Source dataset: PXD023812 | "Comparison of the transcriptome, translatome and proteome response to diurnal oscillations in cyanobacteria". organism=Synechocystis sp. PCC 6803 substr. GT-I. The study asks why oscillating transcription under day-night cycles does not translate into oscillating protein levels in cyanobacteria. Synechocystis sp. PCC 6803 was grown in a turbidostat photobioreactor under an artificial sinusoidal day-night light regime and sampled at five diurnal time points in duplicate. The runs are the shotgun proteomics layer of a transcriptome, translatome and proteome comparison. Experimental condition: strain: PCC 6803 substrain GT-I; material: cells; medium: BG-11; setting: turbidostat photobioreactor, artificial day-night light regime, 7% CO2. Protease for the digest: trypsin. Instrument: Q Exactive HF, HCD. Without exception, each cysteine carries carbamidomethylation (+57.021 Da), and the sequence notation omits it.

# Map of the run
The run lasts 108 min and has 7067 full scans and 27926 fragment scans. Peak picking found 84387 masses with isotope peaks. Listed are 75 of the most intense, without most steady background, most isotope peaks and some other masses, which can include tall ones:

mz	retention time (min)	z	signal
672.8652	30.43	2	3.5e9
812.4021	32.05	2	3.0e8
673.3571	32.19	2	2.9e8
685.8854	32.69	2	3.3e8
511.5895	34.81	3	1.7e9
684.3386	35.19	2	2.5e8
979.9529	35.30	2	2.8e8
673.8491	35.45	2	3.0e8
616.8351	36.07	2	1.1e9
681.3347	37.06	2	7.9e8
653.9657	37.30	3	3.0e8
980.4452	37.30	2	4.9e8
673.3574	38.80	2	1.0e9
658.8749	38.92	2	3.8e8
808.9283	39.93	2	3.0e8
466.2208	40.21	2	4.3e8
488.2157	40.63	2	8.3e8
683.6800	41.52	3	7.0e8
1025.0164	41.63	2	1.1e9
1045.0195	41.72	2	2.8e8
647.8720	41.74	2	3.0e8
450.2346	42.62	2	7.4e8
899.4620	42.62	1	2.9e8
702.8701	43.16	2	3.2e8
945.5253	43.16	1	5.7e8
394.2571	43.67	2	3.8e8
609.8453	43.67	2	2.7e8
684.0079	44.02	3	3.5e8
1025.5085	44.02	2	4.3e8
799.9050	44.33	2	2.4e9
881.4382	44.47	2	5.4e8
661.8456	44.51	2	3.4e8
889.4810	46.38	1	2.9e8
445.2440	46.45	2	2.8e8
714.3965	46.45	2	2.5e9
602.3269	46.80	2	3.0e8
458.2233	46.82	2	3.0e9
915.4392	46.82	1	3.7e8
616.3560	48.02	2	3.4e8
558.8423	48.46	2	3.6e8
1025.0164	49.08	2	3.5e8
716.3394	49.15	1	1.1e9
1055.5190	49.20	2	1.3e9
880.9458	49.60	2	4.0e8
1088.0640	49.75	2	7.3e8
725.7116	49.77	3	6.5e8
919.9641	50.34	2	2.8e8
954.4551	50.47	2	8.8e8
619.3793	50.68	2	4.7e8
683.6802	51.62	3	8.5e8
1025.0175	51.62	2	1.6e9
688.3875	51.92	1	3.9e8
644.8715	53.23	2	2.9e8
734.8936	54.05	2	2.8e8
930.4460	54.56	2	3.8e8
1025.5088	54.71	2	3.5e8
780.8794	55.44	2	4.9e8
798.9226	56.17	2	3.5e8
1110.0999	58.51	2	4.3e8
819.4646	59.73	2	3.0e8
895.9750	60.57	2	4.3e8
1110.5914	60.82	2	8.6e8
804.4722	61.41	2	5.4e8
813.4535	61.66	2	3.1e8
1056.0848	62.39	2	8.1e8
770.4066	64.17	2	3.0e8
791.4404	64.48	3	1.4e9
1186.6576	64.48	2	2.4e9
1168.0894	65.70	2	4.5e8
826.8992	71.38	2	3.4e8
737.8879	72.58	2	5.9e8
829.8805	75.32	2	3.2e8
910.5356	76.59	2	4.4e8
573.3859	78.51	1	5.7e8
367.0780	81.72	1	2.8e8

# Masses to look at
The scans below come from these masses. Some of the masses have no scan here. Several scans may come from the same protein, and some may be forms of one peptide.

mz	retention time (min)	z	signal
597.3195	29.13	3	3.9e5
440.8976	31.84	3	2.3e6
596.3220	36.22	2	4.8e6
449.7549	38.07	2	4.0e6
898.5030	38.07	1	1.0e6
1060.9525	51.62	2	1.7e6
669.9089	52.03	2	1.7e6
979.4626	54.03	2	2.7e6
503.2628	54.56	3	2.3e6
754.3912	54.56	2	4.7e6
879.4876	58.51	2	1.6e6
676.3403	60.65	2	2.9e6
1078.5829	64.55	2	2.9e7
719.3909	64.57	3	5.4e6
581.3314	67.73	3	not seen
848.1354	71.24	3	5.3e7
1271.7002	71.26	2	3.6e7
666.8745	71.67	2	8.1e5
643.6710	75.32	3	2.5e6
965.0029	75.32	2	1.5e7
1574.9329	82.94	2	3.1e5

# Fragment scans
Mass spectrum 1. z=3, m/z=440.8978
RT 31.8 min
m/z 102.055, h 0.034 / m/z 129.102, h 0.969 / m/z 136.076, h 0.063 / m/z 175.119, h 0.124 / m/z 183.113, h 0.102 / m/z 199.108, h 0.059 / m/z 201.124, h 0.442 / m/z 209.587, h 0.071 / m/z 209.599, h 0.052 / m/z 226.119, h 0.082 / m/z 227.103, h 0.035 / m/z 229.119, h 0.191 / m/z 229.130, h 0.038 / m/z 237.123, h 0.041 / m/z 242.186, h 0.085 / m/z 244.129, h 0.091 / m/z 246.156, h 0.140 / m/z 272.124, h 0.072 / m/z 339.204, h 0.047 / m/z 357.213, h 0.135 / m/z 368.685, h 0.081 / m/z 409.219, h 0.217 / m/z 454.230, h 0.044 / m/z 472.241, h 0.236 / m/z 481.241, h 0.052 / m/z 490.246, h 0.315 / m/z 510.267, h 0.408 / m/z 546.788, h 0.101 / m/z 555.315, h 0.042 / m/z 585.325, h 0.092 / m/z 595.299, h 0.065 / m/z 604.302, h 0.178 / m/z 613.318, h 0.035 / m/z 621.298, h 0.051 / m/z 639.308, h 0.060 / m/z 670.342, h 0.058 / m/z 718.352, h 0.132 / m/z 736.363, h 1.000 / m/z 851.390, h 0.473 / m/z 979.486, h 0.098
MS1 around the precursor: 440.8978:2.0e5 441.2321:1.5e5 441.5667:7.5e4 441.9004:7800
Assigned peaks:
mz,ion
175.119,y1 +R
246.156,y2 +A
409.219,y3 +Y
510.267,y4 +T
639.308,y5 +E
736.363,y6 +P
368.685,y6^2+
851.390,y7 +D
979.486,y8 +K
490.246,y8^2+
546.788,y9^2+ +I
604.302,y10^2+ +D
229.119,b2 +ID
585.325,b5 +IKD
229.130,y2-17
621.298,y5-18
718.352,y6-18
481.241,y8-18^2+
595.299,y10-18^2+
201.124,a2
199.108,int PE-28
227.103,int PE
242.186,int IK
244.129,int KD
357.213,int DIK
472.241,int DIKD
102.055,immonium E
136.076,immonium Y
Rank 1: IDIKDPETYAR (0.99)
Protein: Transcription termination/antitermination protein NusA (nusA, P72688)

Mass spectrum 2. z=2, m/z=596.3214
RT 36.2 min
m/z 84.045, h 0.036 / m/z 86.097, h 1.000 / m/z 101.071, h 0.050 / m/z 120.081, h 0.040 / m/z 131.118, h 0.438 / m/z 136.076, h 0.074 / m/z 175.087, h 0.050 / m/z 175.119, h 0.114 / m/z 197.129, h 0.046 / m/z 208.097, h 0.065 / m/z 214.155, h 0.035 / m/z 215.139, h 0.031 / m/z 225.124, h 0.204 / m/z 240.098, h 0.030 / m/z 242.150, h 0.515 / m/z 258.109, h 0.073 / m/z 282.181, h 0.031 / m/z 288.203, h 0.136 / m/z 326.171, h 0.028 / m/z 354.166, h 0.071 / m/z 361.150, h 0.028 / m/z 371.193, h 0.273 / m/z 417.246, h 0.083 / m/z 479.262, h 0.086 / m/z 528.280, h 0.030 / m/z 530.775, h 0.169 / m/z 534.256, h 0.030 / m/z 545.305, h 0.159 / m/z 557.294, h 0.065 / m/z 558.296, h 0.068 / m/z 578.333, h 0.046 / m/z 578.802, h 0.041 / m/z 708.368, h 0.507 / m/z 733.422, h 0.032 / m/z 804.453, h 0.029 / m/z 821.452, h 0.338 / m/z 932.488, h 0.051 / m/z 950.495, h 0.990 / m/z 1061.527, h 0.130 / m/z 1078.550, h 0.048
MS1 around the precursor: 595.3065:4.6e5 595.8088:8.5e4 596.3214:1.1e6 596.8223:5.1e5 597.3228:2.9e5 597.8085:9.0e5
Assigned peaks:
mz,ion
175.119,y1 +R
288.203,y2 +I
417.246,y3 +E
545.305,y4 +Q
708.368,y5 +Y
821.452,y6 +I
950.495,y7 +E
1078.550,y8 +Q
242.150,b2 +LQ
371.193,b3 +E
528.280,y4-17
932.488,y7-18
1061.527,y8-17
530.775,y8-18^2+
225.124,b2-17
354.166,b3-17
214.155,a2
240.098,int QE-18
258.109,int QE
534.256,int QEIY
84.045,immonium E-18
86.097,immonium L/I
101.071,immonium Q
136.076,immonium Y
Rank 1: LQEIYQEIR (0.99)
Protein: Response regulator Rre1 (rre1, P72781)

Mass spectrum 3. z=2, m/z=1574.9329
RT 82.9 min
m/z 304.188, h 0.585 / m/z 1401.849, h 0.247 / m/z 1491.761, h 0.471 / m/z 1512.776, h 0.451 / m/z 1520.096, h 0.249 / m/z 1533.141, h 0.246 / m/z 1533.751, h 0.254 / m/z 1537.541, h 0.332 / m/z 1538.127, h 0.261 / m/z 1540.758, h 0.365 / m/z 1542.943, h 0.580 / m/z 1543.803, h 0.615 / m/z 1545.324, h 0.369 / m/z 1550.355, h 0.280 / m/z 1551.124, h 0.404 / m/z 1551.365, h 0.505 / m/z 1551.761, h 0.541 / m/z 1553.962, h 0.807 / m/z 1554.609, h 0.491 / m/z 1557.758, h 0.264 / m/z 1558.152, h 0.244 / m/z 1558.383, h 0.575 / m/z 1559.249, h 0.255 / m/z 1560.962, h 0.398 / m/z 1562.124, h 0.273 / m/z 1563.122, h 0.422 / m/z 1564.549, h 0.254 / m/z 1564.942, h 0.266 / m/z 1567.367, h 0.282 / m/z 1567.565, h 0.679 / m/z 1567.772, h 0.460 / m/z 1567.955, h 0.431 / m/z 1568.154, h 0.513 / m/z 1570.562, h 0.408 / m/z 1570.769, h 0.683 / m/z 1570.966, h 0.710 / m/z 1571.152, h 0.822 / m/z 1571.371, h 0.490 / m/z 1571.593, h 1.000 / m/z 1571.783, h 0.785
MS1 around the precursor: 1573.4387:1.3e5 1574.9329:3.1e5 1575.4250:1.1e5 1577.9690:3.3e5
Assigned peaks: nothing assigned
Rank 1: no confident match

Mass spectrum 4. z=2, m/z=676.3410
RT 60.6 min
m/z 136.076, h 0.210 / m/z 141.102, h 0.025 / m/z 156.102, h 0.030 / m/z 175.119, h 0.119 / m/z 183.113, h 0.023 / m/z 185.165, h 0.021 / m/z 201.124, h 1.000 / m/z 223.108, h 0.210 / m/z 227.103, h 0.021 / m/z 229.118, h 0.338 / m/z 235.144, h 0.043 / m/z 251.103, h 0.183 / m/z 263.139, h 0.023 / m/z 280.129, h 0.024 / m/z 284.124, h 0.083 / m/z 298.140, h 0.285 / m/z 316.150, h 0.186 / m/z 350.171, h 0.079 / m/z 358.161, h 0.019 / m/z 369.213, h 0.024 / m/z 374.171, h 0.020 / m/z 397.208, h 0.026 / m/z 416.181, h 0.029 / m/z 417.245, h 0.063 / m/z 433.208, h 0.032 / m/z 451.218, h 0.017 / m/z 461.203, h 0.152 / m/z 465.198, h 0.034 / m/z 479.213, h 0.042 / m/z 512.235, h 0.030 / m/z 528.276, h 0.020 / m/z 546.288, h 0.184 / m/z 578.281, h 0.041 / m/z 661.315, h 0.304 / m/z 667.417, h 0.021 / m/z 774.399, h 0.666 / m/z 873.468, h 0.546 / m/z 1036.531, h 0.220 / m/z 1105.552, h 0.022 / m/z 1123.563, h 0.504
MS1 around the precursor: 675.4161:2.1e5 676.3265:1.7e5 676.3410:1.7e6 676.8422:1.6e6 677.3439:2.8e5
Assigned peaks:
mz,ion
175.119,y1 +R
417.245,y3 +LE
546.288,y4 +E
661.315,y5 +D
774.399,y6 +I
873.468,y7 +V
1036.531,y8 +Y
1123.563,y9 +S
229.118,b2 +DI
316.150,b3 +S
479.213,b4 +Y
578.281,b5 +V
528.276,y4-18
1105.552,y9-18
298.140,b3-18
461.203,b4-18
201.124,a2
451.218,a4
223.108,int SY-28
235.144,int YV-28
251.103,int SY
263.139,int YV
350.171,int SYV
358.161,int IDE
136.076,immonium Y
Rank 1: DISYVIDELER (0.99)
Protein: Slr1506 protein (slr1506, P73946)

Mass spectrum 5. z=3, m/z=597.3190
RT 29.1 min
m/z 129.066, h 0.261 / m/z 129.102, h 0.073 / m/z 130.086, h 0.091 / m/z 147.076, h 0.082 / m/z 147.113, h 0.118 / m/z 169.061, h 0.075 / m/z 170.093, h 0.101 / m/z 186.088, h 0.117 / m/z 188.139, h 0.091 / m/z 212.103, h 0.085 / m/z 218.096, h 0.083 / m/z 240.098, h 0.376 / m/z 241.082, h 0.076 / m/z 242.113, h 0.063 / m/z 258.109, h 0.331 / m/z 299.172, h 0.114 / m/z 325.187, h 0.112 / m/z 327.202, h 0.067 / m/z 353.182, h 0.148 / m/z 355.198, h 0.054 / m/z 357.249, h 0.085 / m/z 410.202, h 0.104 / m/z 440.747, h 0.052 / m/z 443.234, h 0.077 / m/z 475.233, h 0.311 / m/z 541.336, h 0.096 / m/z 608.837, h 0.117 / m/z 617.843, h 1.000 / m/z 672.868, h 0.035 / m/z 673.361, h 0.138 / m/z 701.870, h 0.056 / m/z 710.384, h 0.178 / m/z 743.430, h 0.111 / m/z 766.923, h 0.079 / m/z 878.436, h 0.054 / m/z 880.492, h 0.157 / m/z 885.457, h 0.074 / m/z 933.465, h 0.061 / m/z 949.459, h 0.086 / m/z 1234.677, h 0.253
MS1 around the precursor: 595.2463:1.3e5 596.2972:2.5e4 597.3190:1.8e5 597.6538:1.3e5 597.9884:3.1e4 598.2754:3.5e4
Assigned peaks:
mz,ion
147.113,y1 +K
357.249,y3 +PI
541.336,y5 +PS
743.430,y7 +TT
880.492,y8 +H
440.747,y8^2+
1234.677,y12
617.843,y12^2+
710.384,y14^2+ +GQ
766.923,y15^2+ +I
258.109,b2 +EQ
129.102,y1-18
130.086,y1-17
608.837,y12-18^2+
672.868,y13-18^2+
673.361,y13-17^2+
701.870,y14-17^2+
240.098,b2-18
241.082,b2-17
353.182,b3-18
410.202,b4-18
186.088,int GQ
242.113,int PSG
299.172,int QIG
355.198,int PSGI
Rank 1: EQIGQPSGIHTTPSPIK (0.99)
Protein: Response regulator Rre1 (rre1, P72781)

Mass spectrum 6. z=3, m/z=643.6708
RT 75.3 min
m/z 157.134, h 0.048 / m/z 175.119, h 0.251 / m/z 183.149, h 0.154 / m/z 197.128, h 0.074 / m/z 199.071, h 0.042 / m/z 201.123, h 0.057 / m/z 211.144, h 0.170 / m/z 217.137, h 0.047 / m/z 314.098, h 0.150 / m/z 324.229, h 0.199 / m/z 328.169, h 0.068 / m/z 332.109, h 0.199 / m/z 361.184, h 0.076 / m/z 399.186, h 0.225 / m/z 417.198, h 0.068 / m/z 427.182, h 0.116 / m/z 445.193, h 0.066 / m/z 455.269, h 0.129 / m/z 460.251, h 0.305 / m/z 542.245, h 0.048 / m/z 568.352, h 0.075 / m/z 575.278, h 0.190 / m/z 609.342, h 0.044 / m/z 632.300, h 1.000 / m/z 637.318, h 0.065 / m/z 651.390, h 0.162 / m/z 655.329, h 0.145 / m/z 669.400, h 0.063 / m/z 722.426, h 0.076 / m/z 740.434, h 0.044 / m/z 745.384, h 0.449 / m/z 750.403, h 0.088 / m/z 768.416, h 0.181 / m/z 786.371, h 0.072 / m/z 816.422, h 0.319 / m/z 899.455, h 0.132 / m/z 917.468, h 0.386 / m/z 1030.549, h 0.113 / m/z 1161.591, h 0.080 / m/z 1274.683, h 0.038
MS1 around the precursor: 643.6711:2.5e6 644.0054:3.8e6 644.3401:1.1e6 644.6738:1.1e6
Assigned peaks:
mz,ion
175.119,y1 +R
361.184,y3 +AD
460.251,y4 +V
575.278,y5 +D
632.300,y6 +G
745.384,y7 +L
816.422,y8 +A
917.468,y9 +T
1030.549,y10 +L
1161.591,y11 +M
1274.683,y12 +I
332.109,b3 +ESD
445.193,b4 +I
542.245,b5 +P
655.329,b6 +I
768.416,b7 +I
899.455,b8 +M
199.071,b2-18
314.098,b3-18
427.182,b4-18
637.318,b6-18
750.403,b7-18
417.198,a4
183.149,int IP-28
211.144,int IP
324.229,int IPI
455.269,int PIIM
568.352,int PIIML
669.400,int PIIMLT
Rank 1: ESDIPIIMLTALGDVADR (0.99)
Protein: Probable transcriptional regulator ycf27 (slr0947, P74314)

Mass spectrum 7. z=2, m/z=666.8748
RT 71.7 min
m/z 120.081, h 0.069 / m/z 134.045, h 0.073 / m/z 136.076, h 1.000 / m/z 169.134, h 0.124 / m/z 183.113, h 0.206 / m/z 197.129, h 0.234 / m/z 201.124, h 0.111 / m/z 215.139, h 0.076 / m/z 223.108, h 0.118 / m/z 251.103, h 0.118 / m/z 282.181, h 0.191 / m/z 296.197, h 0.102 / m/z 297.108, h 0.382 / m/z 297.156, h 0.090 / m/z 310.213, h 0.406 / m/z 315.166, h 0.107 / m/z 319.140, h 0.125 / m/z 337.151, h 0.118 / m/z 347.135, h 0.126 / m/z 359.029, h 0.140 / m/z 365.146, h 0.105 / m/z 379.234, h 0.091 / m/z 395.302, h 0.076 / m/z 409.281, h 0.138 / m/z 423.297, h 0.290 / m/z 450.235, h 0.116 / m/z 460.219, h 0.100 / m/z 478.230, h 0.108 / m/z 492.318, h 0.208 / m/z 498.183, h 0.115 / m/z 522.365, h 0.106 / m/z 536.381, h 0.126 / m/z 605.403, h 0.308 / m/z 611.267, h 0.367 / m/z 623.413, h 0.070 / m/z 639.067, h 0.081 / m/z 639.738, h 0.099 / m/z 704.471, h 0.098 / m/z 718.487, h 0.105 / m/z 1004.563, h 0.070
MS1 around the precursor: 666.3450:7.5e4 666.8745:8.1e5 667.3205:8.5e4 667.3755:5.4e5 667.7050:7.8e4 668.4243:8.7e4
Assigned peaks:
mz,ion
134.045,y1 +D
297.108,y2 +Y
498.183,y5 +GGS
611.267,y6 +L
201.124,b2 +VT
183.113,b2-18
282.181,b3-18
379.234,b4-18
704.471,b7-18
296.197,int VPV
310.213,int PVL
315.166,int LGGS
365.146,int GGSY
409.281,int VPVL
423.297,int PVLL
536.381,int PVLLL
136.076,immonium Y
Rank 1: VTVPVLLLGGSYD (0.90)
Protein: Slr1506 protein (slr1506, P73946)

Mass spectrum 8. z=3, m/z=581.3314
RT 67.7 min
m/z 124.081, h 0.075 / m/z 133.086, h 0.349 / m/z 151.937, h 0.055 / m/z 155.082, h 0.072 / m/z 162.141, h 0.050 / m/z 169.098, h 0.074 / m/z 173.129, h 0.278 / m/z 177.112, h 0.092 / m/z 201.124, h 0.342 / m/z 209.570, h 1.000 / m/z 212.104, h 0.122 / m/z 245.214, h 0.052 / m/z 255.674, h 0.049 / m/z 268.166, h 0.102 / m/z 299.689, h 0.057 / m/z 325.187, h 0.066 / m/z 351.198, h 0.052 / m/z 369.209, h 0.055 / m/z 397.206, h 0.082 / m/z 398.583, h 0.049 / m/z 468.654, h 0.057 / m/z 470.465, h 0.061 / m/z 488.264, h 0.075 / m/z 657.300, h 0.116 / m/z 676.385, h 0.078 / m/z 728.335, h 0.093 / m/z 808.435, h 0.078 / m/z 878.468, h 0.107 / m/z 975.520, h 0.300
Assigned peaks:
mz,ion
676.385,y6
878.468,y8 +AM
975.520,y9 +P
488.264,y9^2+
201.124,b2 +SL
173.129,a2
268.166,int LPG
Rank 1: SLVSLPGLPAMISEISK (0.90)
Protein: Transcription termination/antitermination protein NusA (nusA, P72688)

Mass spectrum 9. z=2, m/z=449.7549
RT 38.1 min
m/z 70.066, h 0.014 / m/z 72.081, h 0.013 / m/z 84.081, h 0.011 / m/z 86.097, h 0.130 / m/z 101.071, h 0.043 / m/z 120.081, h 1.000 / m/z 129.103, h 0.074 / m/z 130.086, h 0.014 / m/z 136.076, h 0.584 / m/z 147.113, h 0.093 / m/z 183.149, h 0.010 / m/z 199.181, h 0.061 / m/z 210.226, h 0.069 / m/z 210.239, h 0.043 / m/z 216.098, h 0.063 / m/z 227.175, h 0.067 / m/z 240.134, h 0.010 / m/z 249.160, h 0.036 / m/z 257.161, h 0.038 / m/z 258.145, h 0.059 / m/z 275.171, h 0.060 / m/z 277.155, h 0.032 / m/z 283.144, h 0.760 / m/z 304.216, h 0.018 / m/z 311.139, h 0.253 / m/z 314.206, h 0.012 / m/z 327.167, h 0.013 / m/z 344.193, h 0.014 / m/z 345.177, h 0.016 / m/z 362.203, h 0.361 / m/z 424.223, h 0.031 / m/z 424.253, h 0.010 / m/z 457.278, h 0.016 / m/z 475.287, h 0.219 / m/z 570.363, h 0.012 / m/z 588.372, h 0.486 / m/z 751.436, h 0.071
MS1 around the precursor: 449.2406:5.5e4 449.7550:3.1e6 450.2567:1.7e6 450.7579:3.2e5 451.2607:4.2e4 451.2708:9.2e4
Assigned peaks:
mz,ion
147.113,y1 +K
275.171,y2 +Q
362.203,y3 +S
475.287,y4 +I
588.372,y5 +L
751.436,y6 +Y
311.139,b2 +FY
424.223,b3 +L
129.103,y1-18
130.086,y1-17
257.161,y2-18
258.145,y2-17
344.193,y3-18
345.177,y3-17
457.278,y4-18
570.363,y5-18
283.144,a2
199.181,int LI-28
216.098,int SQ
227.175,int LI
249.160,int YL-28
277.155,int YL
314.206,int LIS
84.081,immonium K-17
86.097,immonium L/I
101.071,immonium Q
120.081,immonium F
136.076,immonium Y
Rank 1: FYLISQK (0.99)
Protein: Slr1506 protein (slr1506, P73946)

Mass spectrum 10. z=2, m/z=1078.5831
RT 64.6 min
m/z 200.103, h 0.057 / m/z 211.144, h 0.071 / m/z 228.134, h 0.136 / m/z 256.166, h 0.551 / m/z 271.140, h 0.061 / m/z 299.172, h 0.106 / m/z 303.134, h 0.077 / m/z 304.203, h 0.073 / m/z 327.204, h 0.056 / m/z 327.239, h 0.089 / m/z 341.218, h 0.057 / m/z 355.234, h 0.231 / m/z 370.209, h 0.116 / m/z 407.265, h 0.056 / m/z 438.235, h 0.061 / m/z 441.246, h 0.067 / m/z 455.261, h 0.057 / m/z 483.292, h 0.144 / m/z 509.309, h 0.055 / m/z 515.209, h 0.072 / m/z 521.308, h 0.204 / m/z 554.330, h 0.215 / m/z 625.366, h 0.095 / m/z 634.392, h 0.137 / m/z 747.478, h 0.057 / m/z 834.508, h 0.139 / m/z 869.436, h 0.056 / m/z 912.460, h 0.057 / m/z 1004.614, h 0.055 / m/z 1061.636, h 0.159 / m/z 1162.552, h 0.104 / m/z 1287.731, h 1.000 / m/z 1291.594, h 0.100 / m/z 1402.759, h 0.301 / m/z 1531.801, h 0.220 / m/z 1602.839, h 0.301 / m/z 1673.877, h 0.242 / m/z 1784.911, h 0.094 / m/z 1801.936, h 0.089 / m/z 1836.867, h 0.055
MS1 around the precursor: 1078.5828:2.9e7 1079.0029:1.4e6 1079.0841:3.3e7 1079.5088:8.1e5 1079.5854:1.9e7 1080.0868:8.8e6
Assigned peaks:
mz,ion
407.265,y3 +FIK
521.308,y4 +N
634.392,y5 +I
747.478,y6 +L
834.508,y7 +S
1004.614,y9 +GL
1061.636,y10 +G
1287.731,y12 +PE
1402.759,y13 +D
1531.801,y14 +E
1602.839,y15 +A
1673.877,y16 +A
1801.936,y17 +Q
256.166,b3 +AAI
355.234,b4 +V
483.292,b5 +Q
554.330,b6 +A
625.366,b7 +A
869.436,b9 +ED
1784.911,y17-17
327.239,a4
200.103,int QA
228.134,int VQ
271.140,int QAA
299.172,int VQA
341.218,int IVQ
370.209,int VQAA
Rank 1: AAIVQAAEDPEGGLSLINFIK (0.99)
Protein: Slr1506 protein (slr1506, P73946)

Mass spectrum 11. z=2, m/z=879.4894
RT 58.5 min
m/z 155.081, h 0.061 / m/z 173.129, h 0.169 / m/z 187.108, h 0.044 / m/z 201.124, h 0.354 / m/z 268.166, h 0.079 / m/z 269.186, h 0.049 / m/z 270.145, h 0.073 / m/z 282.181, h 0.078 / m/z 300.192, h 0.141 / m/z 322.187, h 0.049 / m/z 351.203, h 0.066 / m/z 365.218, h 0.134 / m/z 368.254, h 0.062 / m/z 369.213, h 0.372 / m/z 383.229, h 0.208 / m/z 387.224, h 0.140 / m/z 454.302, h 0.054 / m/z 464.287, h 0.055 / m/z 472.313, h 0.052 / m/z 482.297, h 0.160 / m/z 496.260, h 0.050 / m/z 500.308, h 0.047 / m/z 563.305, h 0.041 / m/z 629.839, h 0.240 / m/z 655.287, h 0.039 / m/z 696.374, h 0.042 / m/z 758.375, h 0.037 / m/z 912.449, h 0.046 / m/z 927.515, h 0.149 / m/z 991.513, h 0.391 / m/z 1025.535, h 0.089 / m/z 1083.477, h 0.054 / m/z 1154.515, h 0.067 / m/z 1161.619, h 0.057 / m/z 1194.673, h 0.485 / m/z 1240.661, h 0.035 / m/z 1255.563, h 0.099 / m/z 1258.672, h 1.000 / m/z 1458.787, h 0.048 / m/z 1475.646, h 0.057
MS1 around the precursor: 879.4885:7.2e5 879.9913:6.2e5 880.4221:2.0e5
Relative to scan 8, this peptide measures about 15.99 Da heavier. Recurring here: scan 8's b2. Shifted by that mass, divided by the ion's charge: that scan's y9 to 991.513, y9^2+ to 496.260.
Assigned peaks:
mz,ion
563.305,y5
991.513,y9
496.260,y9^2+
1161.619,y11 +GL
1258.672,y12 +P
629.839,y12^2+
1458.787,y14 +SL
201.124,b2 +SL
300.192,b3 +V
387.224,b4 +S
500.308,b5 +L
927.515,y9-64
1194.673,y12-64
1240.661,y12-18
282.181,b3-18
369.213,b4-18
482.297,b5-18
173.129,a2
472.313,a5
155.081,int PG
187.108,int VS
268.166,int LPG
365.218,int PGLP
Rank 1: SLVSLPGLPAM(ox)ISEISK (0.90)
Protein: Transcription termination/antitermination protein NusA (nusA, P72688)
Probably mixed in: GILGYTADDVVSMDFR, charge 2, m/z 879.92; its peaks: y2 322.187, y5 655.287, y9 1083.477, y10 1154.515, y11 1255.563, y13 1475.646

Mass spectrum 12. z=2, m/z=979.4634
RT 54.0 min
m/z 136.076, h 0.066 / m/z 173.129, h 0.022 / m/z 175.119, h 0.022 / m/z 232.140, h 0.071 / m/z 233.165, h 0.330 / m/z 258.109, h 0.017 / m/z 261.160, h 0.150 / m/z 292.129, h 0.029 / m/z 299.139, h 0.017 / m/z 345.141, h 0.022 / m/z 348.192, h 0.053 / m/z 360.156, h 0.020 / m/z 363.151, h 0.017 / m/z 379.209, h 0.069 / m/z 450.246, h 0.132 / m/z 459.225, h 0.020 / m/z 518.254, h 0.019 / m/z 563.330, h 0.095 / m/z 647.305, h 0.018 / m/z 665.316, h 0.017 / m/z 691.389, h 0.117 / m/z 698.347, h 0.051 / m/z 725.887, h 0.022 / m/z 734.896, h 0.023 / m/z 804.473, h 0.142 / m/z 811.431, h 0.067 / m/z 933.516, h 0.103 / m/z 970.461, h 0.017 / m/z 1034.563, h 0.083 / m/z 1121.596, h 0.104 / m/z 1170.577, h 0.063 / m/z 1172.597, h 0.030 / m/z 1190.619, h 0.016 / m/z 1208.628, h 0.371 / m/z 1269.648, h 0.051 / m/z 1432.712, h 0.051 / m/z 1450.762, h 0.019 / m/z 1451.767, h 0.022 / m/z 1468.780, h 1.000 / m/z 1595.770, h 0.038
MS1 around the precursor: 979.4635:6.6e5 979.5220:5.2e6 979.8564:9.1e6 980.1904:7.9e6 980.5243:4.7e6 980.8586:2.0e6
Assigned peaks:
mz,ion
363.151,y3 +QTD
698.347,b6
811.431,b7 +I
1170.577,b10 +PFD
1269.648,b11 +V
1432.712,b12 +Y
1595.770,b13 +Y
345.141,y3-18
173.129,a2
970.461,precursor-18^2+
136.076,immonium Y
Rank 1: SIPREDIPFDVYYQTD (0.90)
Protein: Circadian clock oscillator protein KaiA (kaiA, P74644)

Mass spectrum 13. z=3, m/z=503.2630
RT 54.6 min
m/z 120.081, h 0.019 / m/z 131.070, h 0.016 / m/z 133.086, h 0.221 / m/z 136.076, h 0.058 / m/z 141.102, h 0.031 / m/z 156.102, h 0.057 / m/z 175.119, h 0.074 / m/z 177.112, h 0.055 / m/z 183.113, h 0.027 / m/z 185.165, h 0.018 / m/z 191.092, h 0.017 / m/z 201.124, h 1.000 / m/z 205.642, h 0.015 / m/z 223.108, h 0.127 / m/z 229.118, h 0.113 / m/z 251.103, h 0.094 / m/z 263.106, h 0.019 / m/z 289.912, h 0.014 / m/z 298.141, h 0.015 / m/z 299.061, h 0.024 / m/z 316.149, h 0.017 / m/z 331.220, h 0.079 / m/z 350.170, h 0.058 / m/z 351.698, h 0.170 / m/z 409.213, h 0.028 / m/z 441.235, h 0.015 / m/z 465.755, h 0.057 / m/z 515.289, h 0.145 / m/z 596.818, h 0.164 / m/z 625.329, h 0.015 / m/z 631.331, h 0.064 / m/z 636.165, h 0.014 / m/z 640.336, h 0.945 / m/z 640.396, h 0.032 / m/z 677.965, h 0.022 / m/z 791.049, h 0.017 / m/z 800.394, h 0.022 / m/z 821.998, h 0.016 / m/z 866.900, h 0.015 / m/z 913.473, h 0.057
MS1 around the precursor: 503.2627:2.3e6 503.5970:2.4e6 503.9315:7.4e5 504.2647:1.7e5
Compared with scan 4, this peptide measures about 156.10 Da heavier. The peaks in common include that scan's b2, b3 and y1.
Assigned peaks:
mz,ion
175.119,y1 +R
331.220,y2 +R
351.698,y5^2+ +ELE
409.213,y6^2+ +D
465.755,y7^2+ +I
515.289,y8^2+ +V
596.818,y9^2+ +Y
640.336,y10^2+ +S
229.118,b2 +DI
316.149,b3 +S
800.394,y6-17
913.473,y7-17
631.331,y10-18^2+
298.141,b3-18
201.124,a2
223.108,int SY-28
251.103,int SY
350.170,int SYV
136.076,immonium Y
Rank 1: DISYVIDELERR (0.99)
Protein: Slr1506 protein (slr1506, P73946)

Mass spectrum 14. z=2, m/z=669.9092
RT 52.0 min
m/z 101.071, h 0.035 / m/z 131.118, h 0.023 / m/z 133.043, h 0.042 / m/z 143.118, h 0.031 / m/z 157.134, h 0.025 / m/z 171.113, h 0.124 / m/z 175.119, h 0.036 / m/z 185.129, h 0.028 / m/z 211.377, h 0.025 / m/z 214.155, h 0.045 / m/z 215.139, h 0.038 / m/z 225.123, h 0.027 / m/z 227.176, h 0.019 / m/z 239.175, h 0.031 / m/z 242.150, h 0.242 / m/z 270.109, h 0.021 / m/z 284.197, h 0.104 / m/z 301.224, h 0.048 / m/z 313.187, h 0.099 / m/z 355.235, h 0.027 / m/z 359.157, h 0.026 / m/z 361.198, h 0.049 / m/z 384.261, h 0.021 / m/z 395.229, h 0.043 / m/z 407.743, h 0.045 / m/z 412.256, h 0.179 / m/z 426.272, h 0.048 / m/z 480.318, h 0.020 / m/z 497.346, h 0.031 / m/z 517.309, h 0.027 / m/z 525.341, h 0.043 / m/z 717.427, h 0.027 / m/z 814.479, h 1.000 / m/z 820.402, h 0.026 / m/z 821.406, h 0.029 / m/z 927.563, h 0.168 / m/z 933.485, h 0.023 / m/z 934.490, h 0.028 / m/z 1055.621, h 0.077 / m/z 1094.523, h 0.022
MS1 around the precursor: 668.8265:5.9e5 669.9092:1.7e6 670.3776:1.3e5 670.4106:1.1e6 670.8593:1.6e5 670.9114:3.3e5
Assigned peaks:
mz,ion
175.119,y1 +R
517.309,y5
717.427,y7 +SL
814.479,y8 +P
407.743,y8^2+
927.563,y9 +I
1055.621,y10 +Q
171.113,b2 +VA
284.197,b3 +L
412.256,b4 +Q
525.341,b5 +I
395.229,b4-17
143.118,a2
384.261,a4
497.346,a5
157.134,int AL-28
185.129,int AL
214.155,int LQ-28
242.150,int LQ
313.187,int ALQ
355.235,int LQI
426.272,int ALQI
101.071,immonium Q
Rank 1: VALQIPSLAATVR (0.99)
Protein: Probable cysteine desulfurase (csd, Q55793)

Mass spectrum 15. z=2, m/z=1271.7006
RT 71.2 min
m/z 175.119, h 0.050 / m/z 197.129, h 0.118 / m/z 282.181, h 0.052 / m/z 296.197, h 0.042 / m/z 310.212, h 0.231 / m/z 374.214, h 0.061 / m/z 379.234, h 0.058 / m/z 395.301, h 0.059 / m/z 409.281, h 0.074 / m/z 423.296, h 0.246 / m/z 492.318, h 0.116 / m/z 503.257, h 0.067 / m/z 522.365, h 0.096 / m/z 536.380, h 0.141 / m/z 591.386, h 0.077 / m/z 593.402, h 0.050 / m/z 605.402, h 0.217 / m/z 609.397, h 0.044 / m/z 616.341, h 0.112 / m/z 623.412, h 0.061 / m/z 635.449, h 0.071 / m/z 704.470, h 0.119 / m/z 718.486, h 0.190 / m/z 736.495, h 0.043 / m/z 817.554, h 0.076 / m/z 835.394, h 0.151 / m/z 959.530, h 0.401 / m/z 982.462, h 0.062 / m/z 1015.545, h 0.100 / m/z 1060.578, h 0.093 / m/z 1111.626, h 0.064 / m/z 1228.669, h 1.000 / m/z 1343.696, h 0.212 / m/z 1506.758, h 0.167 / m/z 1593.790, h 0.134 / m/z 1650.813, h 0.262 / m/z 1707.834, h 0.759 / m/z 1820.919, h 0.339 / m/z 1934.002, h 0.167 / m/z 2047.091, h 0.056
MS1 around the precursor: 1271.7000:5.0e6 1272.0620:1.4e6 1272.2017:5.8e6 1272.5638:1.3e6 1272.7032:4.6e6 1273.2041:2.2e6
Relative to scan 7, this peptide measures about 1209.65 Da heavier. Moved by the same mass: that scan's y1 to 1343.696 (y12 here), y2 to 1506.758 (y13 here), y5 to 1707.834 (y16 here), y6 to 1820.919 (y17 here).
Assigned peaks:
mz,ion
175.119,y1 +R
374.214,y3 +QA
503.257,y4 +E
616.341,y5 +L
959.530,y8 +PFV
1060.578,y9 +T
1228.669,y11 +PA
1343.696,y12 +D
1506.758,y13 +Y
1593.790,y14 +S
1650.813,y15 +G
1707.834,y16 +G
1820.919,y17 +L
1934.002,y18 +L
2047.091,y19 +L
609.397,b6
282.181,b3-18
379.234,b4-18
591.386,b6-18
704.470,b7-18
817.554,b8-18
197.129,int VP
296.197,int VPV
310.212,int PVL
409.281,int VPVL
423.296,int PVLL
536.380,int PVLLL
593.402,int PVLLLG
Rank 1: VTVPVLLLGGSYDPATPFVLEQAR (0.99)
Protein: Slr1506 protein (slr1506, P73946)

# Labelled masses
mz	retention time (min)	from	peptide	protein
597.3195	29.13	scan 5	EQIGQPSGIHTTPSPIK	rre1
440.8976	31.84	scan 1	IDIKDPETYAR	nusA
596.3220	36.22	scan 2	LQEIYQEIR	rre1
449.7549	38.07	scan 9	FYLISQK	Slr1506 protein (P73946)
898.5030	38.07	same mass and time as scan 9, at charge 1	FYLISQK	Slr1506 protein (P73946)
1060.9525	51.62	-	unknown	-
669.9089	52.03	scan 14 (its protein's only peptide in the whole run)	VALQIPSLAATVR	csd (rests on one peptide)
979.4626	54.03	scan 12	SIPREDIPFDVYYQTD	kaiA
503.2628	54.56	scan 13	DISYVIDELERR	Slr1506 protein (P73946)
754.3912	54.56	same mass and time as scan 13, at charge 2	DISYVIDELERR	Slr1506 protein (P73946)
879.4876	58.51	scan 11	SLVSLPGLPAM(ox)ISEISK	nusA
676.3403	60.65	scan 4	DISYVIDELER	Slr1506 protein (P73946)
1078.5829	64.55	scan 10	AAIVQAAEDPEGGLSLINFIK	Slr1506 protein (P73946)
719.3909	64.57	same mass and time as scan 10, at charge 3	AAIVQAAEDPEGGLSLINFIK	Slr1506 protein (P73946)
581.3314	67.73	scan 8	SLVSLPGLPAMISEISK	nusA
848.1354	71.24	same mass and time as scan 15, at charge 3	VTVPVLLLGGSYDPATPFVLEQAR	Slr1506 protein (P73946)
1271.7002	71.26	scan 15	VTVPVLLLGGSYDPATPFVLEQAR	Slr1506 protein (P73946)
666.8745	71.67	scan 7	VTVPVLLLGGSYD	Slr1506 protein (P73946)
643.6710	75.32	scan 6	ESDIPIIMLTALGDVADR	Probable transcriptional regulator ycf27 (P74314)
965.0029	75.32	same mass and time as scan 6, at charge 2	ESDIPIIMLTALGDVADR	Probable transcriptional regulator ycf27 (P74314)
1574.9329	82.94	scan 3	unknown	-

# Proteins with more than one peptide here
- Scans 1, 8 and 11: 2 peptides of Transcription termination/antitermination protein NusA (nusA, P72688). These scans cover residues 2-18 and 367-377 of its 458 residues.
- Scans 2 and 5: 2 peptides of Response regulator Rre1 (rre1, P72781). These scans cover residues 139-147 and 151-167 of its 231 residues.
- Scans 4, 7, 9, 10, 13 and 15: 6 peptides of Slr1506 protein (slr1506, P73946). These scans cover residues 175-195, 357-368, 465-488 and 582-588 of its 622 residues.